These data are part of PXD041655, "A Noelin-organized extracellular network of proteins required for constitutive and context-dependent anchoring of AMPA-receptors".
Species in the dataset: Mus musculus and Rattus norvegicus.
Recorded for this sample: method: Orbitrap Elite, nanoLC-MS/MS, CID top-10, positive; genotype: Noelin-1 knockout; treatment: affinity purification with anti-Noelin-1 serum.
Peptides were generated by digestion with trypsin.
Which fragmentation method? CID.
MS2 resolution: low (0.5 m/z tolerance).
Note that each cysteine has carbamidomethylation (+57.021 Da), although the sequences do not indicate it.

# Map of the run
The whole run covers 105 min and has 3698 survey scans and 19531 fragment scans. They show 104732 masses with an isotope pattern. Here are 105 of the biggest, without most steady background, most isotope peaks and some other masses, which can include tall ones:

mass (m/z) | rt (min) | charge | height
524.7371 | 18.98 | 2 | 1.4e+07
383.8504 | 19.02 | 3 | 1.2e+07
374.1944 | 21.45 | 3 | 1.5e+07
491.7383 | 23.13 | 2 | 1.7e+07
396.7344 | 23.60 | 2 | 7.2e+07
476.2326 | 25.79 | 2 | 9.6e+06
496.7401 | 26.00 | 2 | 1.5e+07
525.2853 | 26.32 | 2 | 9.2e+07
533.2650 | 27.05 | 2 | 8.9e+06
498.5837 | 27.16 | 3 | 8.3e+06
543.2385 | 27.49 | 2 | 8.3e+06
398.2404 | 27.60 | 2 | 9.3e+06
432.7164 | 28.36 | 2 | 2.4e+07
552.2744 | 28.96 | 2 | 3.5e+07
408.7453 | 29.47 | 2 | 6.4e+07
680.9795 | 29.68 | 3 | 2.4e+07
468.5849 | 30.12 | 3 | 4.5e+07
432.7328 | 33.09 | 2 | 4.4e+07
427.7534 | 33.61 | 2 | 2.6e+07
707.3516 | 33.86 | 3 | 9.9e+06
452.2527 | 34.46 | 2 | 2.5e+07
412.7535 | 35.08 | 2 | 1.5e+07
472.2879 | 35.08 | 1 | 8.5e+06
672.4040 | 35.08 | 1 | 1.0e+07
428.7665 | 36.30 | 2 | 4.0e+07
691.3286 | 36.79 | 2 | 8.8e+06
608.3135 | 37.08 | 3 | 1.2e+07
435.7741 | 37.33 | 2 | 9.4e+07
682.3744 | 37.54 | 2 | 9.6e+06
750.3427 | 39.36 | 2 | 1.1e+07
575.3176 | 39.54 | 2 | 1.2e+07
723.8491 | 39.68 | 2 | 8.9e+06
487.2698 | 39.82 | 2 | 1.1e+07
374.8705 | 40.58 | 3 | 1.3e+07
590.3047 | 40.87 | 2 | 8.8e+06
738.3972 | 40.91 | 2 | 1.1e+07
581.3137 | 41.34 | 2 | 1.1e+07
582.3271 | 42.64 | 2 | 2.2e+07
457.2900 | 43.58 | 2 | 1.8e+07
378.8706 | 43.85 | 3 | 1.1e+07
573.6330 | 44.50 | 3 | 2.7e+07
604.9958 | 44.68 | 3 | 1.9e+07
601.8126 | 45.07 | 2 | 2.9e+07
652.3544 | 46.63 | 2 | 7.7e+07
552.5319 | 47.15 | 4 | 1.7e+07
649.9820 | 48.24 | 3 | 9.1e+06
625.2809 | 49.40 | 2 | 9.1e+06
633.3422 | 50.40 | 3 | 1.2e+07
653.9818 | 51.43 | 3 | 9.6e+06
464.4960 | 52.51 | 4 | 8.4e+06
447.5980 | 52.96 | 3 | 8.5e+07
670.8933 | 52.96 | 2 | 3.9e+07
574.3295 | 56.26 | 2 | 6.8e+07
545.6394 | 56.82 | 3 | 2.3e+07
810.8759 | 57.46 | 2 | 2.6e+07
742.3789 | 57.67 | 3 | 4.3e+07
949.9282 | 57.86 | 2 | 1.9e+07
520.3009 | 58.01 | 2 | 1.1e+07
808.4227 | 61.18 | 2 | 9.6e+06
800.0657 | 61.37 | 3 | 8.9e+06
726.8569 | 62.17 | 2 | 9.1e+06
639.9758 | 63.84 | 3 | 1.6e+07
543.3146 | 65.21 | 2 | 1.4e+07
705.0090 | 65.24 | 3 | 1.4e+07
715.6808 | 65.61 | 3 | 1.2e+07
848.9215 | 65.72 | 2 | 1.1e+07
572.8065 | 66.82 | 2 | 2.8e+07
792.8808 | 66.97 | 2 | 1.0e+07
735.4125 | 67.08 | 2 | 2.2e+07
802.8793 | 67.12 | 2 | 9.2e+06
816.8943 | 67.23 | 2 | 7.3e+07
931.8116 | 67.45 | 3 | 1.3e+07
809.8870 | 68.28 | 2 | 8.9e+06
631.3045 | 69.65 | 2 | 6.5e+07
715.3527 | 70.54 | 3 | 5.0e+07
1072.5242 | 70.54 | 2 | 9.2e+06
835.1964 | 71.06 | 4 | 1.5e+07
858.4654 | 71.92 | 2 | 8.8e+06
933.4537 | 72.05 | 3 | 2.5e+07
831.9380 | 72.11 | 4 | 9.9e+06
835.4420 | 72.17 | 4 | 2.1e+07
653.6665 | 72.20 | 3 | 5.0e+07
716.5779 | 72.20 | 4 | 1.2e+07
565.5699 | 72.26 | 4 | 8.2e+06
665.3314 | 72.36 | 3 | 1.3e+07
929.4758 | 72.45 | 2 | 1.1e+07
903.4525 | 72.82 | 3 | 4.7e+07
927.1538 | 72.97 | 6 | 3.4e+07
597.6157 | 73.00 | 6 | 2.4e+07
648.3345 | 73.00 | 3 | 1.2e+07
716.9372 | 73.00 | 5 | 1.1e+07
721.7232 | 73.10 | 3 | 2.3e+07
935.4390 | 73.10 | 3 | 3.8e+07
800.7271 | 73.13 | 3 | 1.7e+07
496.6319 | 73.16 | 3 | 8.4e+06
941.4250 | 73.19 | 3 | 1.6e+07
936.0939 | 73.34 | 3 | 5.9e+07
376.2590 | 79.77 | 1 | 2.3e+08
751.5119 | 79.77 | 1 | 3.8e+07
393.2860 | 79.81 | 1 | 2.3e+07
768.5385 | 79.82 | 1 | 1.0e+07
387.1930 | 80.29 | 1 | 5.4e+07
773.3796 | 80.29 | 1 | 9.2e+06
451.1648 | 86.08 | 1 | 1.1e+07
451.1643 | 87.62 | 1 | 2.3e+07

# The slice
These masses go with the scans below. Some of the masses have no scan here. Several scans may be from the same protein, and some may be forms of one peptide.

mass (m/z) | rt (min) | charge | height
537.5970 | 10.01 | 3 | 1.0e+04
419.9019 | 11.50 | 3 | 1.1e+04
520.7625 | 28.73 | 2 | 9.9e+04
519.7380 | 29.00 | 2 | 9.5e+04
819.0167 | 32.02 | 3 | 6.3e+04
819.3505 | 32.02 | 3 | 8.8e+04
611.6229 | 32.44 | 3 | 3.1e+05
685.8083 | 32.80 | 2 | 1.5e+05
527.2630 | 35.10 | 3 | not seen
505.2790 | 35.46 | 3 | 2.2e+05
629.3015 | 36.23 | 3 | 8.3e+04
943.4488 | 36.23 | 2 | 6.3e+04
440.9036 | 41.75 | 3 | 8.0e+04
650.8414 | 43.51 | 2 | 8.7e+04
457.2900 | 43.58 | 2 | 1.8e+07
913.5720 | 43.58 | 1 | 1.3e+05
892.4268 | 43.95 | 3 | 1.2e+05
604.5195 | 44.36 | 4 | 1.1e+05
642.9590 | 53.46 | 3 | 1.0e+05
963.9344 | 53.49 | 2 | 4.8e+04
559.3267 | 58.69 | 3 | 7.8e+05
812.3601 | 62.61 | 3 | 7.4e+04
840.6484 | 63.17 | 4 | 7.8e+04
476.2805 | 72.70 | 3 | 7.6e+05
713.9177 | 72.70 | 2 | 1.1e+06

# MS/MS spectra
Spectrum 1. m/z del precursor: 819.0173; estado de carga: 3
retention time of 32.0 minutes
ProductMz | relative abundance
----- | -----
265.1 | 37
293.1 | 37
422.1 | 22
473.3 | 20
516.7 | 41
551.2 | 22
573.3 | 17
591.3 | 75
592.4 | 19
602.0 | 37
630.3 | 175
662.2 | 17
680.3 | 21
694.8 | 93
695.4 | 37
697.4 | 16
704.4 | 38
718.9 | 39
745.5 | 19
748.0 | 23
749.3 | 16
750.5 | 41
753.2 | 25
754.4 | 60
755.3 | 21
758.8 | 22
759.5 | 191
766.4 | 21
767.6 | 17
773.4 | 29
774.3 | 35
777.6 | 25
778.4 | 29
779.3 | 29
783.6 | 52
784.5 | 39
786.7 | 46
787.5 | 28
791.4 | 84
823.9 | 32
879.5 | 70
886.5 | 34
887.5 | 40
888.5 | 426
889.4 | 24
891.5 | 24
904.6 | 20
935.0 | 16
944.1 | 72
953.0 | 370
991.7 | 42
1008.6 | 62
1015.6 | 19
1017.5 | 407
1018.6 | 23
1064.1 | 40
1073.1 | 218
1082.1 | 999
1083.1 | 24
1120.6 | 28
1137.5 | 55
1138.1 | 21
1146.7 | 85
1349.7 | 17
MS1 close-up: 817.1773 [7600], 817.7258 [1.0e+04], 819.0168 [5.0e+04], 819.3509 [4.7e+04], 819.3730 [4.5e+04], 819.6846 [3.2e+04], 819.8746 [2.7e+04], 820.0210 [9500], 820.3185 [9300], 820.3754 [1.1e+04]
Leading candidate: YEEEEEEEEGGISTQQCRPR - firm, 99%
Marked peaks:
* 1082.1 = y18++
* 888.5 = y15++
* 1017.5 = y17++
* 953.0 = y16++
* 1073.1 = y18-H2O++
* 759.5 = y13++
* 630.3 = y11++
* 694.8 = y12++
* 1146.7 = y19++
* 791.4 = b6-H2O
* 602.0 = y10++
* 265.1 = a2
* 293.1 = b2
* 823.9 = y14++
* 422.1 = b3
* 551.2 = b4
* 680.3 = b5

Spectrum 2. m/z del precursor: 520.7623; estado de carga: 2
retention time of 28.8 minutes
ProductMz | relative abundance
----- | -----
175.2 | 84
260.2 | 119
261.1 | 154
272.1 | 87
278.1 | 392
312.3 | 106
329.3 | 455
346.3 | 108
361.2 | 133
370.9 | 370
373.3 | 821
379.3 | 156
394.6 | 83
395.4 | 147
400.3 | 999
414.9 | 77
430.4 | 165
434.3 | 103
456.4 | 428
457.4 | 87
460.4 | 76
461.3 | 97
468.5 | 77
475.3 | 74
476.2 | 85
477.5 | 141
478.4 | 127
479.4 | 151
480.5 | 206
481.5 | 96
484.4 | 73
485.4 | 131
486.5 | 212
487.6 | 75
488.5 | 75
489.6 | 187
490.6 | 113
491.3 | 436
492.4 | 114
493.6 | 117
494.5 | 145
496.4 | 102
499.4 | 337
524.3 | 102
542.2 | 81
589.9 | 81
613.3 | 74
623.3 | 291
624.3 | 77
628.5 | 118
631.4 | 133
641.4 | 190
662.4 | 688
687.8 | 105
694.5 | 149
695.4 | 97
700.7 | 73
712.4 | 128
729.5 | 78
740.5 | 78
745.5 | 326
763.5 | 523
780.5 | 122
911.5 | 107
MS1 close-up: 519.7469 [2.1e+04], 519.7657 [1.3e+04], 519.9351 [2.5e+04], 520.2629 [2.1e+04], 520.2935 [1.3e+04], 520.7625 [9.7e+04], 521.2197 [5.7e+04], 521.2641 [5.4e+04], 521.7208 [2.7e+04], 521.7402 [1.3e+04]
Leading candidate: YNTYVAPGR - firm, 99%
Marked peaks:
* 400.3 = y4
* 662.4 = y6
* 763.5 = y7
* 329.3 = y3
* 278.1 = b2
* 499.4 = y5
* 623.3 = b5-H2O
* 641.4 = b5
* 379.3 = b3
* 261.1 = b2-NH3
* 694.5 = b6-H2O
* 361.2 = b3-H2O
* 712.4 = b6
* 260.2 = b2-H2O
* 312.3 = y3-NH3
* 524.3 = b4-H2O
* 175.2 = y1
* 542.2 = b4
* 613.3 = a5

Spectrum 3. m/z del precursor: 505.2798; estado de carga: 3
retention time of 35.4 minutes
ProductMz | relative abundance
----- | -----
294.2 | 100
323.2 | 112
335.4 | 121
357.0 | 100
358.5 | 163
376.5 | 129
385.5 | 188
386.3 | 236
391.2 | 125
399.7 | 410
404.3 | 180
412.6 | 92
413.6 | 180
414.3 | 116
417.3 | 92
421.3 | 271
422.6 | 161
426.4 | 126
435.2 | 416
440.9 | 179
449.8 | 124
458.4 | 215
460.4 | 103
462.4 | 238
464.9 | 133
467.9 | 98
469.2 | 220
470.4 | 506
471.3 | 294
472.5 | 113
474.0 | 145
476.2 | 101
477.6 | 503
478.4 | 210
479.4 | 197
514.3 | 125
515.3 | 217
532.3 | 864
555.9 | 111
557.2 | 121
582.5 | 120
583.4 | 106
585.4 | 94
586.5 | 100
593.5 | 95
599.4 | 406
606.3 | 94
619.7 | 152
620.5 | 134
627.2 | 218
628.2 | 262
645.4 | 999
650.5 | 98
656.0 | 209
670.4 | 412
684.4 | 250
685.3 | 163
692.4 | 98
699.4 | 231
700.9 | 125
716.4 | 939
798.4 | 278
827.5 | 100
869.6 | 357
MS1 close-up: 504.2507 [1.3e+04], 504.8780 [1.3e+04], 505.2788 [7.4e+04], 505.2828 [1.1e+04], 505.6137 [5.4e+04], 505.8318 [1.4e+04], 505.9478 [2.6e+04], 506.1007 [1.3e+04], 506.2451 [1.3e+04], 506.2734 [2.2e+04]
Leading candidate: IKDIEAQALQEQK - firm, 99%
Marked peaks:
* 645.4 = y5
* 716.4 = y6
* 532.3 = y4
* 470.4 = b4
* 435.2 = b8++
* 670.4 = b6
* 399.7 = b7++
* 599.4 = b5
* 869.6 = b8
* 798.4 = b7
* 684.4 = b12++
* 386.3 = y3-H2O
* 515.3 = y4-NH3
* 458.4 = y8++
* 404.3 = y3
* 700.9 = y12++
* 555.9 = b10++

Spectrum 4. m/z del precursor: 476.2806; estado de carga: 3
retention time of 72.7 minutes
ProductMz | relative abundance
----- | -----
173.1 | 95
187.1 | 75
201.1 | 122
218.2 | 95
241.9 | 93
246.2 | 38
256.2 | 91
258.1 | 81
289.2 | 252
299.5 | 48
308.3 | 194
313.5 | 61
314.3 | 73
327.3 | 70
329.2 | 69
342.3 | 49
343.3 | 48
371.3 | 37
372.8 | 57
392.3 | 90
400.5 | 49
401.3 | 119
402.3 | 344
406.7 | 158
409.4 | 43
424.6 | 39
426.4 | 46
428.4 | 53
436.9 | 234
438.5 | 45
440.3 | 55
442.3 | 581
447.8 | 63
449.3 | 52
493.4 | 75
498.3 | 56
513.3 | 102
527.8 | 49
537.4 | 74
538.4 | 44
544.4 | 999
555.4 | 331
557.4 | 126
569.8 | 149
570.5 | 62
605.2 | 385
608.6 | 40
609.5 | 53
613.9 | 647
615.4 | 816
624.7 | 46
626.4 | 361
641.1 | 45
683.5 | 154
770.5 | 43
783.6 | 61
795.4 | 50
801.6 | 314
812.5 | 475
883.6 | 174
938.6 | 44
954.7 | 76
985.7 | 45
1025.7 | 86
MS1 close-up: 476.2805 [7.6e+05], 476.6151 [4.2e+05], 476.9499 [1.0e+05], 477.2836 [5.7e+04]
Leading candidate: QLAELAGSRGRLR - firm, 99%
Marked peaks:
* 442.3 = b4
* 626.4 = b6
* 555.4 = b5
* 801.6 = y7
* 436.9 = y8++
* 683.5 = b7
* 401.3 = y7++
* 392.3 = y7-H2O++
* 493.4 = y9++
* 537.4 = b5-H2O
* 570.5 = b11++
* 783.6 = y7-H2O
* 372.8 = y6++
* 342.3 = b7++
* 426.4 = y3-H2O
* 985.7 = y9
* 770.5 = b8

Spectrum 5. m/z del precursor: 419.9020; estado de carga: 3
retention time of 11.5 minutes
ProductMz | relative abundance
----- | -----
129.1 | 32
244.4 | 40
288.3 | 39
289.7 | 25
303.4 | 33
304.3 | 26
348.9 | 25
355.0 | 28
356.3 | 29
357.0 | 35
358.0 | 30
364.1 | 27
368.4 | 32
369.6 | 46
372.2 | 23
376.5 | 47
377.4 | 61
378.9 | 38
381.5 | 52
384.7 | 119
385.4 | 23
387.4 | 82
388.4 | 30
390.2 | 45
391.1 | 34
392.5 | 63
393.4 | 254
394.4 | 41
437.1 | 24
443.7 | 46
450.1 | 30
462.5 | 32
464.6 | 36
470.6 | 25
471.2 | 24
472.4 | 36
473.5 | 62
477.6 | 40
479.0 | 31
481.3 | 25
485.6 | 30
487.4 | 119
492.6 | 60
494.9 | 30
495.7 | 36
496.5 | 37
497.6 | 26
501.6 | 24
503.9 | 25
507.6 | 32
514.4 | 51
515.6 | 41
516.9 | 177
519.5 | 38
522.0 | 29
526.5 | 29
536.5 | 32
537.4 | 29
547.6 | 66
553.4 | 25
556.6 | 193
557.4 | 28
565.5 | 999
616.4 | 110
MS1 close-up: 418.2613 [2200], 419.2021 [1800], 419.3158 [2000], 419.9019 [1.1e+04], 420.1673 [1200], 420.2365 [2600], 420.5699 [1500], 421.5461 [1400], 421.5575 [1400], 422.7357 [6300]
Leading candidate: KPSGGSQEALRK - firm, 99%
Marked peaks:
* 565.5 = y11++
* 556.6 = b11++ or y11-H2O++
* 516.9 = y10++
* 487.4 = y4
* 616.4 = y5
* 514.4 = b6
* 303.4 = y2

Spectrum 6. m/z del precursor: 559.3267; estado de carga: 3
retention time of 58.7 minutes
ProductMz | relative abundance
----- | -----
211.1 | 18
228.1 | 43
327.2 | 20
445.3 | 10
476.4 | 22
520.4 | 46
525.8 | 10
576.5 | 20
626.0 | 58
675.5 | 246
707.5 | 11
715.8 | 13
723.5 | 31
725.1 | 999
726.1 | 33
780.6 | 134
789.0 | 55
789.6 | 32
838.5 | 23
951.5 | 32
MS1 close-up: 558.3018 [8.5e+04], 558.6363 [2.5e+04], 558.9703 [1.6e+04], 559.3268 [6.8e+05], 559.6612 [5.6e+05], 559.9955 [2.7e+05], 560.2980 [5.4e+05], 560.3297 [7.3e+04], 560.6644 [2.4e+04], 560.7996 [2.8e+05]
Leading candidate: VQVVVTVLDYDKIGK - tentative, 50%; VQVVVTVLDYDKLGK - tentative, 50%
Mass alone cannot separate the I and L versions.
Marked peaks for the first candidate:
* 725.1 = y13++
* 675.5 = y12++
* 626.0 = y11++
* 789.0 = y14++
* 228.1 = b2
* 951.5 = y8
* 723.5 = y6
* 476.4 = y8++
* 576.5 = y10++
* 327.2 = b3
* 445.3 = y4

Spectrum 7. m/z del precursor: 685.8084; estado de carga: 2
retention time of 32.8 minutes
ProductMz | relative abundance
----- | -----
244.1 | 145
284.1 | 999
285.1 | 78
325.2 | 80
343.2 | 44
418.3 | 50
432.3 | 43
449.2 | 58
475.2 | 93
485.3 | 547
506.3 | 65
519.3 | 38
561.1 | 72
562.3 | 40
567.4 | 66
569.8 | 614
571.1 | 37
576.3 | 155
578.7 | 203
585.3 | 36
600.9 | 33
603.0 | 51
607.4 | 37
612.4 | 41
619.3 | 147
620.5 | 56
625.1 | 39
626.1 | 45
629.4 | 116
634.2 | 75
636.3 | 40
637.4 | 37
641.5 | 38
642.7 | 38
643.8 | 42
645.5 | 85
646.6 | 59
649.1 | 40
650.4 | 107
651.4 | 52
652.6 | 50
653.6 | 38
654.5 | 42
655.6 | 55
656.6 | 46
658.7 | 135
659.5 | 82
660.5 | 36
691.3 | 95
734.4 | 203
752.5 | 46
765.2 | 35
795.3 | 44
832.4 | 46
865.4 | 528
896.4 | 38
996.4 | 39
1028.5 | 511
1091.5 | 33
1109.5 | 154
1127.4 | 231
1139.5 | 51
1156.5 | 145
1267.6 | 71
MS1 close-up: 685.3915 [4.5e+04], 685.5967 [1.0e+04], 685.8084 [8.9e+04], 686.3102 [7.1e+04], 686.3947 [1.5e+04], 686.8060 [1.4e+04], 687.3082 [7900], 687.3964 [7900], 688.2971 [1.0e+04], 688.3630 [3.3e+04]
Leading candidate: LTQYMDGNGM(ox)PK - firm, 98%
Marked peaks:
* 569.8 = y10-H2O++
* 865.4 = y8
* 1028.5 = y9
* 1127.4 = b10
* 578.7 = y10++
* 734.4 = y7
* 1109.5 = b10-H2O
* 619.3 = y6 or b5-H2O
* 244.1 = y2
* 1156.5 = y10
* 629.4 = y11++
* 325.2 = b3-H2O
* 506.3 = b4
* 1139.5 = y10-NH3
* 752.5 = b6
* 343.2 = b3
* 562.3 = y5
* 637.4 = b5

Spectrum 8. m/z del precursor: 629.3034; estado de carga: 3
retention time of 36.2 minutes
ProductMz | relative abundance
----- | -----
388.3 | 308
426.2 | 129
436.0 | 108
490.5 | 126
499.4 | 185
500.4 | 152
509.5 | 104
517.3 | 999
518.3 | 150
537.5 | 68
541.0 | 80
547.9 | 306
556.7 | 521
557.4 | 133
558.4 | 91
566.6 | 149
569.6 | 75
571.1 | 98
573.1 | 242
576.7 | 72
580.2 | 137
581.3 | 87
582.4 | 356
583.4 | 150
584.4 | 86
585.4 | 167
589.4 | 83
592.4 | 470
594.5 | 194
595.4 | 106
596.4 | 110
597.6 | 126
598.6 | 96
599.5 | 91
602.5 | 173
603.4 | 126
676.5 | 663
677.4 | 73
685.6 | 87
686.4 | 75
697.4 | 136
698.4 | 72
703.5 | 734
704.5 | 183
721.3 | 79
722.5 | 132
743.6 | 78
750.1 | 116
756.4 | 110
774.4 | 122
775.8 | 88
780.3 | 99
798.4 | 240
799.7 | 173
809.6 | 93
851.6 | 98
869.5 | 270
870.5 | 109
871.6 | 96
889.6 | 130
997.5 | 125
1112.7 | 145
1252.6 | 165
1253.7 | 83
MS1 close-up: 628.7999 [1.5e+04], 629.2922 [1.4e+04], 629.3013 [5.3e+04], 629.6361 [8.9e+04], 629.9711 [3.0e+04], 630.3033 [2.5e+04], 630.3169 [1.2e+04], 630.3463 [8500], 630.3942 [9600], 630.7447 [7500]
Leading candidate: LPDQQDTAQDASVEVNR - firm, 99%
Marked peaks:
* 517.3 = y4
* 703.5 = y6
* 676.5 = b13-H2O++
* 556.7 = b10++
* 592.4 = b11++
* 582.4 = b5
* 388.3 = y3
* 547.9 = b10-H2O++
* 869.5 = b8
* 798.4 = b7
* 499.4 = b9++
* 704.5 = y6 isotope
* 799.7 = b15++
* 1252.6 = b12-H2O
* 518.3 = y4 isotope
* 583.4 = b5 isotope
* 1112.7 = b10
* 697.4 = b6
* 889.6 = y8
* 490.5 = b9-H2O++
* 997.5 = b9
* 774.4 = y7
* 750.1 = b14++
* 756.4 = y7-H2O
* 870.5 = b8 isotope
* 509.5 = y9++
* 685.6 = b13++
* 1253.7 = b12-H2O isotope
* 698.4 = b6 isotope

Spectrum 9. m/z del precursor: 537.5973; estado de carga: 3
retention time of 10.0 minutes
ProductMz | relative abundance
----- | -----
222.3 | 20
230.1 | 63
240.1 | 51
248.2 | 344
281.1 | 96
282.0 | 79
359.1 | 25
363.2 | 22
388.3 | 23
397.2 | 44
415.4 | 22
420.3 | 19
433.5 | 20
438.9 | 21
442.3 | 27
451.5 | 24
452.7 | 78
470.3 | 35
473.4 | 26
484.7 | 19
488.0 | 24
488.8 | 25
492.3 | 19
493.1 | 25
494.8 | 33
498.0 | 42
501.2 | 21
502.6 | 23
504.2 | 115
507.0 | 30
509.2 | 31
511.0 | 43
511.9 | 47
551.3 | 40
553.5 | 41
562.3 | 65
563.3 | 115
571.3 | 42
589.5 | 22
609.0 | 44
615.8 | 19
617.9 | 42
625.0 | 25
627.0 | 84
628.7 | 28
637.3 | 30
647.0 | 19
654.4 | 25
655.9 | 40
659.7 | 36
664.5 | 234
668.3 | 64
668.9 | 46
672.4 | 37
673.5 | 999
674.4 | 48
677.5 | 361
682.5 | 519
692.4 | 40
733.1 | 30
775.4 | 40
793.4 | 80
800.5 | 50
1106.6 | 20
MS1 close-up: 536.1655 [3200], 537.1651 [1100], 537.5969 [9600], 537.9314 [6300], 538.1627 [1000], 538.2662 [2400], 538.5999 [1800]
Leading candidate: EKTETTKTEAEDTK - firm, 99%
Marked peaks:
* 673.5 = b12-H2O++
* 682.5 = b12++
* 677.5 = y12++
* 248.2 = y2
* 563.3 = y5
* 627.0 = y11++
* 793.4 = y7
* 562.3 = y10++
* 240.1 = b2-H2O
* 511.9 = y9++
* 397.2 = y7++
* 571.3 = b5-H2O
* 692.4 = y6
* 672.4 = b6-H2O
* 470.3 = b4-H2O
* 359.1 = b3
* 625.0 = b11++
* 363.2 = y3
* 492.3 = y4

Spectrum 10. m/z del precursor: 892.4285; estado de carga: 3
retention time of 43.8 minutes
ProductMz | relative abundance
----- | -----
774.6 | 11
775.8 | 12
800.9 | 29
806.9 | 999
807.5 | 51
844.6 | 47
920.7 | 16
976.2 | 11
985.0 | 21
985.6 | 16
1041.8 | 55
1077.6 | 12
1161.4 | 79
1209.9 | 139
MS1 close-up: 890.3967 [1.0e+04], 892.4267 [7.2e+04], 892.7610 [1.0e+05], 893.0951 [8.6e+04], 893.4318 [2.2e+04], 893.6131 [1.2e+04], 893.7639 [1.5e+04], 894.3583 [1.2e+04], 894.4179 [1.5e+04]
Leading candidate: GSLPPAALESSDSTNTTIEDEDAKAR - tentative, 60%
Marked peaks:
* 1209.9 = y23++
* 1161.4 = y22++
* 1041.8 = y19++
* 844.6 = y24+++

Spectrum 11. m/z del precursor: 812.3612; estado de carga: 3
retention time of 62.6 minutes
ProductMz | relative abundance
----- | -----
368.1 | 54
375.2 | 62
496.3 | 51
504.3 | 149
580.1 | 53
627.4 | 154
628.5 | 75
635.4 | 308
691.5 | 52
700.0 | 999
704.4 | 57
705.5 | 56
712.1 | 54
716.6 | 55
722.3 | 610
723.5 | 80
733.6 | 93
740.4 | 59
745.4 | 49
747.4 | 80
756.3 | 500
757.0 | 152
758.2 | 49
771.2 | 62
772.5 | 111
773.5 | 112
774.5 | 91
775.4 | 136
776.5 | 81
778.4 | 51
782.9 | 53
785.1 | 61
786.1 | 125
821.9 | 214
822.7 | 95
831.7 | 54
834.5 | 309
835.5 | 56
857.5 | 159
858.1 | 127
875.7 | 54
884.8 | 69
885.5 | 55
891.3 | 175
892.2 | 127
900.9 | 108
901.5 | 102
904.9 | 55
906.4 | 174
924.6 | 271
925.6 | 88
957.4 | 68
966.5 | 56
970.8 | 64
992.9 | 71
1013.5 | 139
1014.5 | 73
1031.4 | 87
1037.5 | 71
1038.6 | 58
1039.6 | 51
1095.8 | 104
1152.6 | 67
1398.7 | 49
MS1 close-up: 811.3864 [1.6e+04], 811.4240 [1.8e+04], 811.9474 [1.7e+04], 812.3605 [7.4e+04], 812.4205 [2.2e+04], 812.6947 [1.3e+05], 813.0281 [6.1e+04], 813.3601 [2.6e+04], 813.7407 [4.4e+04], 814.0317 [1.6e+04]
Leading candidate: (pyro)-QQQQMEQEKQELMASMEEAR - firm, 99%
Marked peaks:
* 700.0 = b11++
* 722.3 = y6
* 756.3 = b6 or b12++
* 635.4 = y5
* 924.6 = y8
* 821.9 = b13++
* 906.4 = y8-H2O
* 857.5 = b14++
* 627.4 = b5
* 504.3 = y4
* 1013.5 = b8
* 775.4 = y7-H2O or y19+++
* 900.9 = b15++
* 1095.8 = b18++
* 925.6 = y8 isotope
* 1031.4 = b17++
* 723.5 = y6 isotope
* 747.4 = b12-H2O++
* 628.5 = b5 isotope
* 1014.5 = b8 isotope
* 1037.5 = y9
* 375.2 = y3
* 1038.6 = y9 isotope
* 704.4 = y6-H2O
* 966.5 = b16++
* 904.9 = y15++
* 368.1 = b3
* 712.1 = y12++
* 496.3 = b4
* 1398.7 = b11

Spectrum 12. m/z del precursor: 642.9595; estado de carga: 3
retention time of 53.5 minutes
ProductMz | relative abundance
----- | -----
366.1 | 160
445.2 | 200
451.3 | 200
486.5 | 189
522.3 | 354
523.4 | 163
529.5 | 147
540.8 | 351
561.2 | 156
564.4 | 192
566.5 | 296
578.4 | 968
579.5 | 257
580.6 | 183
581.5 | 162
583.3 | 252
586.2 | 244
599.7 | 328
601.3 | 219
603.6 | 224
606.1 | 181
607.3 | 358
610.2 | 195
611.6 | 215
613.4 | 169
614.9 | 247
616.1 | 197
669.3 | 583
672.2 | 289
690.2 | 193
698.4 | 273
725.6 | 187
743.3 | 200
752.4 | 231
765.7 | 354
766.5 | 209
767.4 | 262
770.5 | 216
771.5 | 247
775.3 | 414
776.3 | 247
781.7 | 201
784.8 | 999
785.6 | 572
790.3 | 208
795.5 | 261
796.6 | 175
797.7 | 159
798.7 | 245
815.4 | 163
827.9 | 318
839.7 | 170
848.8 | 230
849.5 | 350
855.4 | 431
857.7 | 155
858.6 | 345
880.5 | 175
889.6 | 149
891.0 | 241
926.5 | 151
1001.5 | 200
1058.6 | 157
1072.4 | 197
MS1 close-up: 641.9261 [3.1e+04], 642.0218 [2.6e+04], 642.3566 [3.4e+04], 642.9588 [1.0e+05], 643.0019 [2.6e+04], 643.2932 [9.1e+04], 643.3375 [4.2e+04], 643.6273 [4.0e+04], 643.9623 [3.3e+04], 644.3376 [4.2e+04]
Leading candidate: TEEQIAAEEAWYETEK - good, 90%
Marked peaks:
* 784.8 = y13++
* 669.3 = y5
* 855.4 = y6
* 583.3 = b5-H2O
* 891.0 = b15++
* 848.8 = y14++
* 601.3 = b5
* 1001.5 = b9
* 743.3 = b7
* 1072.4 = b10
* 926.5 = y7

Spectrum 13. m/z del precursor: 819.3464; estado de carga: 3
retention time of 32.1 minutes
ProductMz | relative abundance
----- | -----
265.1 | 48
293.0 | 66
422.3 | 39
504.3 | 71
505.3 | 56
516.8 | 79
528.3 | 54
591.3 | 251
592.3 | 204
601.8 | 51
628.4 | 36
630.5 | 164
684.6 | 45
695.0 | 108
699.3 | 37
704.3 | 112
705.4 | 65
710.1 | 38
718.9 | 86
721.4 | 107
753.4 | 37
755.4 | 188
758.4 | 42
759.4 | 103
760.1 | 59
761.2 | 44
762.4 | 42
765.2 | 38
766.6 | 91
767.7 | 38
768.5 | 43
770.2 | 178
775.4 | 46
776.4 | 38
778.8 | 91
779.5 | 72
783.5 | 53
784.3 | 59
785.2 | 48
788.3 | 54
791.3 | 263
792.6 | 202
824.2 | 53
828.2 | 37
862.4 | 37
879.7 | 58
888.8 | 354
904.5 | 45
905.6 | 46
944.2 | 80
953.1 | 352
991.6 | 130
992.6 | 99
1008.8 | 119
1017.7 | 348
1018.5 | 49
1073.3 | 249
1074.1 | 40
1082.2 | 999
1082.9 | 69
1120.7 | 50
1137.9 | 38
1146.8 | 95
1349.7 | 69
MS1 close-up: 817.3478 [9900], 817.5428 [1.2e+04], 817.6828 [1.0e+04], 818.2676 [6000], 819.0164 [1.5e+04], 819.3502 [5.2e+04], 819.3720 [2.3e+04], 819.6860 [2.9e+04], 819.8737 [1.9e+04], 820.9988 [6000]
Leading candidate: YEEEEEEEEGGISTQQCRPR via the M+1 peak - fair, 70%
Marked peaks:
* 1082.2 = y18++
* 888.8 = y15++
* 953.1 = y16++
* 1017.7 = y17++
* 791.3 = b6-H2O
* 1073.3 = y18-H2O++ or y18-NH3++
* 630.5 = y11++
* 1008.8 = y17-H2O++ or y17-NH3++
* 695.0 = y12++
* 759.4 = y13++
* 1146.8 = y19++
* 516.8 = y8++
* 293.0 = b2
* 601.8 = y10++
* 265.1 = a2
* 422.3 = b3

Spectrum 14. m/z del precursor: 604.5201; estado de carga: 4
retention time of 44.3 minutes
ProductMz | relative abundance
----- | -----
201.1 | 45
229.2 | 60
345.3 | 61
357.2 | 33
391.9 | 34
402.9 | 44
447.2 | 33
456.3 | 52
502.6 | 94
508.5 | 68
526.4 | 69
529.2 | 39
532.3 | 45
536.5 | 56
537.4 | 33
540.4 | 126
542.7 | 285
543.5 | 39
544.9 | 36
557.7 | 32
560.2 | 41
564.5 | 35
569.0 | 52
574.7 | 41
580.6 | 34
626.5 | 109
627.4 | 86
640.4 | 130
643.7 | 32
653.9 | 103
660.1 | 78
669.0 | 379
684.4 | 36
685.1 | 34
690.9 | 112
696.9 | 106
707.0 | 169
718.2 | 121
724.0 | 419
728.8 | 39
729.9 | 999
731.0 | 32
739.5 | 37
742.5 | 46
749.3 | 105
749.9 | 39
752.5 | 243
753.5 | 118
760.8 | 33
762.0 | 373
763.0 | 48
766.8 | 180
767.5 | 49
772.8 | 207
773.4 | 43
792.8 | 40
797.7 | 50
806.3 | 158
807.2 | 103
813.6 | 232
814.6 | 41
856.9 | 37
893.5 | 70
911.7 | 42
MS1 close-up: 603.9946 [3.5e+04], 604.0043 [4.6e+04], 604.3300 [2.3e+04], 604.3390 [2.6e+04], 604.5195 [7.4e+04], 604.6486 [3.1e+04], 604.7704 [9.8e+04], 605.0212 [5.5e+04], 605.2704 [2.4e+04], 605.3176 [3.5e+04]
Leading candidate: VEVEHNGQWGTVCDDGWDRR - firm, 99%
Marked peaks:
* 729.9 = y18+++
* 669.0 = y11++ or b12++
* 762.0 = y12++
* 772.8 = y19+++
* 806.3 = b14++
* 640.4 = y10++
* 540.4 = b9++ or y8++
* 696.9 = y17+++
* 749.3 = b13++
* 653.9 = y16+++
* 893.5 = b8
* 229.2 = b2
* 569.0 = b10++
* 201.1 = a2

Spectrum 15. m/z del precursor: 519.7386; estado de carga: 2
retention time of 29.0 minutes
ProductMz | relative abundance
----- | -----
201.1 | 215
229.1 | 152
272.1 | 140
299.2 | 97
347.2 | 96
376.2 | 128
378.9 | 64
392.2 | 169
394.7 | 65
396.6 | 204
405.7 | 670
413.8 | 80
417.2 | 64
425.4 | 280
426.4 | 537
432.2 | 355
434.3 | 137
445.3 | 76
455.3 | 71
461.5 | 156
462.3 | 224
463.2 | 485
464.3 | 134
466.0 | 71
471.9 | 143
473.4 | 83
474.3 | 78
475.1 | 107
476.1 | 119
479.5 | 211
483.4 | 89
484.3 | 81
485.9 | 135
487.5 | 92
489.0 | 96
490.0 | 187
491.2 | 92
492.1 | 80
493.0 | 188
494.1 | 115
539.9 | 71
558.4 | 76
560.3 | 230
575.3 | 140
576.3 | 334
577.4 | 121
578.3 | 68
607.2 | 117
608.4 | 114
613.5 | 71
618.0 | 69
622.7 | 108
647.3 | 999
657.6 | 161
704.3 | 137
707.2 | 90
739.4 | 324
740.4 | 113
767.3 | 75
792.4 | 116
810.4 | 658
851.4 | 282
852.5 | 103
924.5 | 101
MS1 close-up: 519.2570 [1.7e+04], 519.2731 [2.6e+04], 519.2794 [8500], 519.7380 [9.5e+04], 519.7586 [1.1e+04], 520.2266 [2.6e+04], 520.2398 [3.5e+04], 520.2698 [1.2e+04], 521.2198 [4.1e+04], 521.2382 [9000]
Leading candidate: DLYSQCPR - firm, 99%
Marked peaks:
* 647.3 = y5
* 405.7 = y6++
* 810.4 = y6
* 432.2 = y3
* 560.3 = y4
* 462.3 = y7++
* 201.1 = a2
* 392.2 = b3
* 229.1 = b2
* 272.1 = y2
* 607.2 = b5
* 792.4 = y6-H2O
* 767.3 = b6

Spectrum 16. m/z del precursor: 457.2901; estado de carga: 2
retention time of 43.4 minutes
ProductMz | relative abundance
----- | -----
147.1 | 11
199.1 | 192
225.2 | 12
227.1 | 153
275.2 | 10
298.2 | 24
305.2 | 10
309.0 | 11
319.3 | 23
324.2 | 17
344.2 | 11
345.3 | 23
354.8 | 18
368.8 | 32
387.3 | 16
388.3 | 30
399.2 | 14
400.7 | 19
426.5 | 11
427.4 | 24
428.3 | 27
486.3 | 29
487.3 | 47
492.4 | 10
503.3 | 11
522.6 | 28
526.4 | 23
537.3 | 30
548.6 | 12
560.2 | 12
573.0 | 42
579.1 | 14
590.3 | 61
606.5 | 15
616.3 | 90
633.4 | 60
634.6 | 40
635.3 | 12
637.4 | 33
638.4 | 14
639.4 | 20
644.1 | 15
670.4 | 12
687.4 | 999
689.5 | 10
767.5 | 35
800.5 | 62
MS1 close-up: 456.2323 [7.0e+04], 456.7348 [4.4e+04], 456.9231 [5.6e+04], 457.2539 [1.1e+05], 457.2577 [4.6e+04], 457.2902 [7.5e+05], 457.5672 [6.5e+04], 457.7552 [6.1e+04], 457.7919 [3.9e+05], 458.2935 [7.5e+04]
Leading candidate: LIALDAVAK - firm, 99%
Marked peaks:
* 687.4 = y7
* 199.1 = a2
* 227.1 = b2
* 616.3 = y6
* 800.5 = y8
* 767.5 = b8
* 388.3 = y4
* 486.3 = y5-NH3
* 298.2 = b3
* 526.4 = b5

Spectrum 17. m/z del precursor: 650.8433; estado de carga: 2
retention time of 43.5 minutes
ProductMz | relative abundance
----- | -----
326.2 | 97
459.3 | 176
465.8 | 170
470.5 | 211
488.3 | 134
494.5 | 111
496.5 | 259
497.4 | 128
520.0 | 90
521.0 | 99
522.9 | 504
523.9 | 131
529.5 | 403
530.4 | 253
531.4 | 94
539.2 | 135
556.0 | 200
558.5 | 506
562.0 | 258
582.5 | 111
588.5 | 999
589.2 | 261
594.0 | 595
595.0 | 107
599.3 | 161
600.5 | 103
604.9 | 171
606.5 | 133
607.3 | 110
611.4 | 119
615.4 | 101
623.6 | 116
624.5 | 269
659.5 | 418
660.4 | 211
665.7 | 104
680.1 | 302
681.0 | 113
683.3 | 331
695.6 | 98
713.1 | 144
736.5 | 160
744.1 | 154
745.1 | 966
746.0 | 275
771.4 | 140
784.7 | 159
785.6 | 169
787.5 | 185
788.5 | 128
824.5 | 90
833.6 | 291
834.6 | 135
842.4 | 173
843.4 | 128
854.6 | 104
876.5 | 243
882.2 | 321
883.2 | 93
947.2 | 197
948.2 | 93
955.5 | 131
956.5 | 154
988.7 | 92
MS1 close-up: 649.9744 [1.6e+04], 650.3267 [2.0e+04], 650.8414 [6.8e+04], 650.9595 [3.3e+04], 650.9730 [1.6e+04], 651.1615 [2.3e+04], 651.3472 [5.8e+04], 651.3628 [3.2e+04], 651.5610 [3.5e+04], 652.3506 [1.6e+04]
Leading candidate: (pyro)-QLTSTQEALQAK - firm, 99%
Marked peaks:
* 659.5 = y6
* 530.4 = y5
* 660.4 = y6 isotope
* 787.5 = y7
* 459.3 = y4
* 842.4 = b8
* 771.4 = b7
* 488.3 = y9++
* 955.5 = b9
* 326.2 = b3
* 531.4 = y5 isotope

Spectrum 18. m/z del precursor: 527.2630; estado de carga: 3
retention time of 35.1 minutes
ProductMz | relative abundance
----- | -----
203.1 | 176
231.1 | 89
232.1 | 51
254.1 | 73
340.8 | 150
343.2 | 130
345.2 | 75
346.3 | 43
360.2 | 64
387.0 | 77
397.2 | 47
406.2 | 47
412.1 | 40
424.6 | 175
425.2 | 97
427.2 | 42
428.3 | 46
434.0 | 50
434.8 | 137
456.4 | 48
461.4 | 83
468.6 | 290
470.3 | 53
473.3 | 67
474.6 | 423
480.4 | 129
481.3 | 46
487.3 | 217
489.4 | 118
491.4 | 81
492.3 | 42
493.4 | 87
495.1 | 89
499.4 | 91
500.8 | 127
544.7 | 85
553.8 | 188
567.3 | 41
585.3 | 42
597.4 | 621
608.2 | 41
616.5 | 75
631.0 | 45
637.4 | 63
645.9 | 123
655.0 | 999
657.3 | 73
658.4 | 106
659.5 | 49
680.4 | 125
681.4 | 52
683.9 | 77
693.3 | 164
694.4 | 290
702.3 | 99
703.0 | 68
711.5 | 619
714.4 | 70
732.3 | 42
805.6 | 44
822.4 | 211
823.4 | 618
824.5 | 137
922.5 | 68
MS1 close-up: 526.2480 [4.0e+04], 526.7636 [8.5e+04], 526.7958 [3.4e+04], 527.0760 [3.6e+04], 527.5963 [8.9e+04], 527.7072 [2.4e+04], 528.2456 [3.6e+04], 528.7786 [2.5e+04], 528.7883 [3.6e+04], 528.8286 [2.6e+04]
Leading candidate: GTLDSEEPAPLTHGR - firm, 99%
Marked peaks:
* 655.0 = y12++
* 597.4 = y11++
* 711.5 = y13++
* 474.6 = y13+++
* 694.4 = b14-H2O++
* 553.8 = y10++
* 424.6 = y8++
* 340.8 = y6++
* 480.4 = y9-H2O++
* 680.4 = y6
* 645.9 = y12-H2O++
* 489.4 = y9++
* 499.4 = b10++
* 254.1 = b3-H2O
* 470.3 = y4
* 681.4 = y6 isotope
* 585.3 = b6-H2O
* 732.3 = b7

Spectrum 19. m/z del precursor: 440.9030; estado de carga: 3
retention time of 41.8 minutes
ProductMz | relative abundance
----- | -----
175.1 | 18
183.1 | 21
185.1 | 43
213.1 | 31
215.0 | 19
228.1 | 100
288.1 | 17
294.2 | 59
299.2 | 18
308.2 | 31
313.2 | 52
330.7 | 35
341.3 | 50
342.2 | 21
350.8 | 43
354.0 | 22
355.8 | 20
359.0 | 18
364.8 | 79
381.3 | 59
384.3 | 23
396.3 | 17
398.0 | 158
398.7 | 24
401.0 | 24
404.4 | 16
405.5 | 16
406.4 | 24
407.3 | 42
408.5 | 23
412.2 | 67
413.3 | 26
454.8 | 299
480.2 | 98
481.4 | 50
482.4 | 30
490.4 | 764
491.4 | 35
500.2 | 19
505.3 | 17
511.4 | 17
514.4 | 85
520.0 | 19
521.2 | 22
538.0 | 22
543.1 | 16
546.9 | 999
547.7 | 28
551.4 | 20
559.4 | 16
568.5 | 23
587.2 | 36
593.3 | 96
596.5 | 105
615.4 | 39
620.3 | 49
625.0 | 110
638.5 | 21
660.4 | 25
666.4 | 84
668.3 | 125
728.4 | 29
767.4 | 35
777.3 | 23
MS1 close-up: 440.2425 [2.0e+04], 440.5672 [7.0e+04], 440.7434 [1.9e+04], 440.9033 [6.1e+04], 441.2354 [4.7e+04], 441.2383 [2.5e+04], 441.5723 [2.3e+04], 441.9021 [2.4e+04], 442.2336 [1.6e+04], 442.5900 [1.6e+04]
Leading candidate: FSKHDIIGEFK - tentative, 60%
Marked peaks:
* 480.2 = y4
* 593.3 = y5
* 514.4 = b9++
* 364.8 = b6++
* 294.2 = y2
* 615.4 = b5
* 308.2 = b5++
* 728.4 = b6

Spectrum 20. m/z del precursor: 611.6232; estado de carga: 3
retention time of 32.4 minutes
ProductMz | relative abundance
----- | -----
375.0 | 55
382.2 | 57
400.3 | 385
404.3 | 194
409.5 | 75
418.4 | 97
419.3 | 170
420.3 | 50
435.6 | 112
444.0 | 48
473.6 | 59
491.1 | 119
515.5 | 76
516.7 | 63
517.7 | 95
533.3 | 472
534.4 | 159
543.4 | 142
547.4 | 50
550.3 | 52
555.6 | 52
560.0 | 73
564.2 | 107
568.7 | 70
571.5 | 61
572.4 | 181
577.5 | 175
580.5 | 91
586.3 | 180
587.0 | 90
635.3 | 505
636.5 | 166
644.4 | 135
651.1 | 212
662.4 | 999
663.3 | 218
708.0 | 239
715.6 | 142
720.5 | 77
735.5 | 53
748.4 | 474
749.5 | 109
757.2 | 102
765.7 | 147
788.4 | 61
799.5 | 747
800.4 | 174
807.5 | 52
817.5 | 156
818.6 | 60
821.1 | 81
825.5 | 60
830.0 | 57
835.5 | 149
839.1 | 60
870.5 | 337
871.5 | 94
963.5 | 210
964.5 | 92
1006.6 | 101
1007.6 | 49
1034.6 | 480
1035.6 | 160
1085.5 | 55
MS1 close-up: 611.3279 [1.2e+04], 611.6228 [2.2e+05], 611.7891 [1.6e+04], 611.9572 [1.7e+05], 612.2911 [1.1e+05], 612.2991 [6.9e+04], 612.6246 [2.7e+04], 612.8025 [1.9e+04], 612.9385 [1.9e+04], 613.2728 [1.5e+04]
Leading candidate: RFDSELSQAHEETQR - firm, 99%
Marked peaks:
* 662.4 = y5
* 799.5 = y6
* 635.3 = b5
* 1034.6 = b9
* 748.4 = b6
* 533.3 = y4
* 400.3 = y10+++ or y6++
* 870.5 = y7
* 708.0 = y12++
* 663.3 = y5 isotope
* 651.1 = b11++
* 963.5 = b8
* 404.3 = y3
* 586.3 = b10++
* 577.5 = b10-H2O++
* 800.4 = y6 isotope
* 419.3 = b3
* 636.5 = b5 isotope
* 1035.6 = b9 isotope
* 534.4 = y4 isotope
* 817.5 = b7-H2O
* 835.5 = b7
* 765.7 = y13++ or b13++
* 715.6 = b12++
* 543.4 = y9++
* 749.5 = b6 isotope
* 418.4 = b7++
* 517.7 = b9++
* 871.5 = y7 isotope
* 964.5 = b8 isotope
* 821.1 = b14-H2O++
* 720.5 = a6
* 839.1 = y14++
* 818.6 = b7-H2O isotope
* 1085.5 = y9
* 420.3 = b3 isotope

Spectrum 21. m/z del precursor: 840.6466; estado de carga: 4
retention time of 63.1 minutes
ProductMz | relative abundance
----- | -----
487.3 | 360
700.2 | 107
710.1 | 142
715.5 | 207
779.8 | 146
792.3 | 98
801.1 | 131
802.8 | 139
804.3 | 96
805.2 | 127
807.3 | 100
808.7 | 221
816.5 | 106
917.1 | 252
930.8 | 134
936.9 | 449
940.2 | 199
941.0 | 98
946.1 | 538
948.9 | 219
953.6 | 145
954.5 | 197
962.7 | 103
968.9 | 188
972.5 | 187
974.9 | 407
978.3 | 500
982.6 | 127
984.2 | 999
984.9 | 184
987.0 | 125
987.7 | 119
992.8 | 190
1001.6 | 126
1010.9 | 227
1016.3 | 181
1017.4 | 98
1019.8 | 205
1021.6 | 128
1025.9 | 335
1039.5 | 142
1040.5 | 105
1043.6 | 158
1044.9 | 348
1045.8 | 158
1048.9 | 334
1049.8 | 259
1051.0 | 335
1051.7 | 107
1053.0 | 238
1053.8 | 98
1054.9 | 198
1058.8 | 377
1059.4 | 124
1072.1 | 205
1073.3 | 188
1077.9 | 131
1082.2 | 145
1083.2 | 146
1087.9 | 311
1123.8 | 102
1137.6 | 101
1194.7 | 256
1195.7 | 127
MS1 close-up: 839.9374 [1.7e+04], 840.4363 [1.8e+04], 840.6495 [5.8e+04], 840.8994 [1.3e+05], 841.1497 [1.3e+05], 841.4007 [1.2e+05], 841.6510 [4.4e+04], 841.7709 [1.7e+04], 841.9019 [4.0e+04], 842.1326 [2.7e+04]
Leading candidate: unassigned

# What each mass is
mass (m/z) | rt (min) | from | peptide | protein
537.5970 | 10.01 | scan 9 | EKTETTKTEAEDTK | Nefh
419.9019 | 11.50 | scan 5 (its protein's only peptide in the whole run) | KPSGGSQEALRK | Sgsm2 (rests on one peptide)
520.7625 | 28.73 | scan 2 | YNTYVAPGR | Arhgap32
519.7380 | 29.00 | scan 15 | DLYSQCPR | Prickle2
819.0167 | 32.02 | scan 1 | YEEEEEEEEGGISTQQCRPR | Prickle2
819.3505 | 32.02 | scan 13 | YEEEEEEEEGGISTQQCRPR via the M+1 peak (uncertain) | Prickle2, if the peptide is right
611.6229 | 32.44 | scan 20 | RFDSELSQAHEETQR | Myo18a
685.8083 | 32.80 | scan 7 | LTQYMDGNGM(ox)PK | Camk2d
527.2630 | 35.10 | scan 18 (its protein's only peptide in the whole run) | GTLDSEEPAPLTHGR | Insyn2a (rests on one peptide)
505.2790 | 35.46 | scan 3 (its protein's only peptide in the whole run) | IKDIEAQALQEQK | Ank1 (or a close relative) (rests on one peptide)
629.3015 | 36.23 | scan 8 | LPDQQDTAQDASVEVNR | Golga3
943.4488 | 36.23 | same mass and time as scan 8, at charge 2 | LPDQQDTAQDASVEVNR | Golga3
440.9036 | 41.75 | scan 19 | FSKHDIIGEFK (uncertain) | Syt1, if the peptide is right
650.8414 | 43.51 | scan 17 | (pyro)-QLTSTQEALQAK | Golga3
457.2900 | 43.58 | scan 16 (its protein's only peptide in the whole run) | LIALDAVAK | Aadacl2 (rests on one peptide)
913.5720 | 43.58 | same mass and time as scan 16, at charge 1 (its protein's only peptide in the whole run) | LIALDAVAK | Aadacl2 (rests on one peptide)
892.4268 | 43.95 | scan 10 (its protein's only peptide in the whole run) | GSLPPAALESSDSTNTTIEDEDAKAR (uncertain) | Camk2b, if the peptide is right (rests on one peptide)
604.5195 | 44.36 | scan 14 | VEVEHNGQWGTVCDDGWDRR | Cd5l
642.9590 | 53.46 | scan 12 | TEEQIAAEEAWYETEK | Myo18a
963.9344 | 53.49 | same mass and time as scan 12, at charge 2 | TEEQIAAEEAWYETEK | Myo18a
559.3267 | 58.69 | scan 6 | VQVVVTVLDYDKIGK (I or L uncertain) | Syt1 (or a close relative)
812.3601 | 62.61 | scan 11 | (pyro)-QQQQMEQEKQELMASMEEAR | Plec
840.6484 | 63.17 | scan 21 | unknown | -
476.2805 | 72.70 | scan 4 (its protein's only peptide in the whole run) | QLAELAGSRGRLR | Malt1 (rests on one peptide)
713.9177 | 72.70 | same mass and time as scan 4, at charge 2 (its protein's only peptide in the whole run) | QLAELAGSRGRLR | Malt1 (rests on one peptide)

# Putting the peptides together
- Scans 1 and 15: 2 peptides of Prickle-like protein 2 (Prickle2, Q80Y24). These scans cover residues 503-522 and 744-751 of its 845 residues. Scan 13 may belong here too.
- Scans 8 and 17: 2 peptides of Golgin subfamily A member 3 (Golga3, P55937). These scans cover residues 37-53 and 721-732 of its 1487 residues.
- Scans 12 and 20: 2 peptides of Unconventional myosin-XVIIIa (Myo18a, Q9JMH9). These scans cover residues 336-351 and 1458-1472 of its 2050 residues.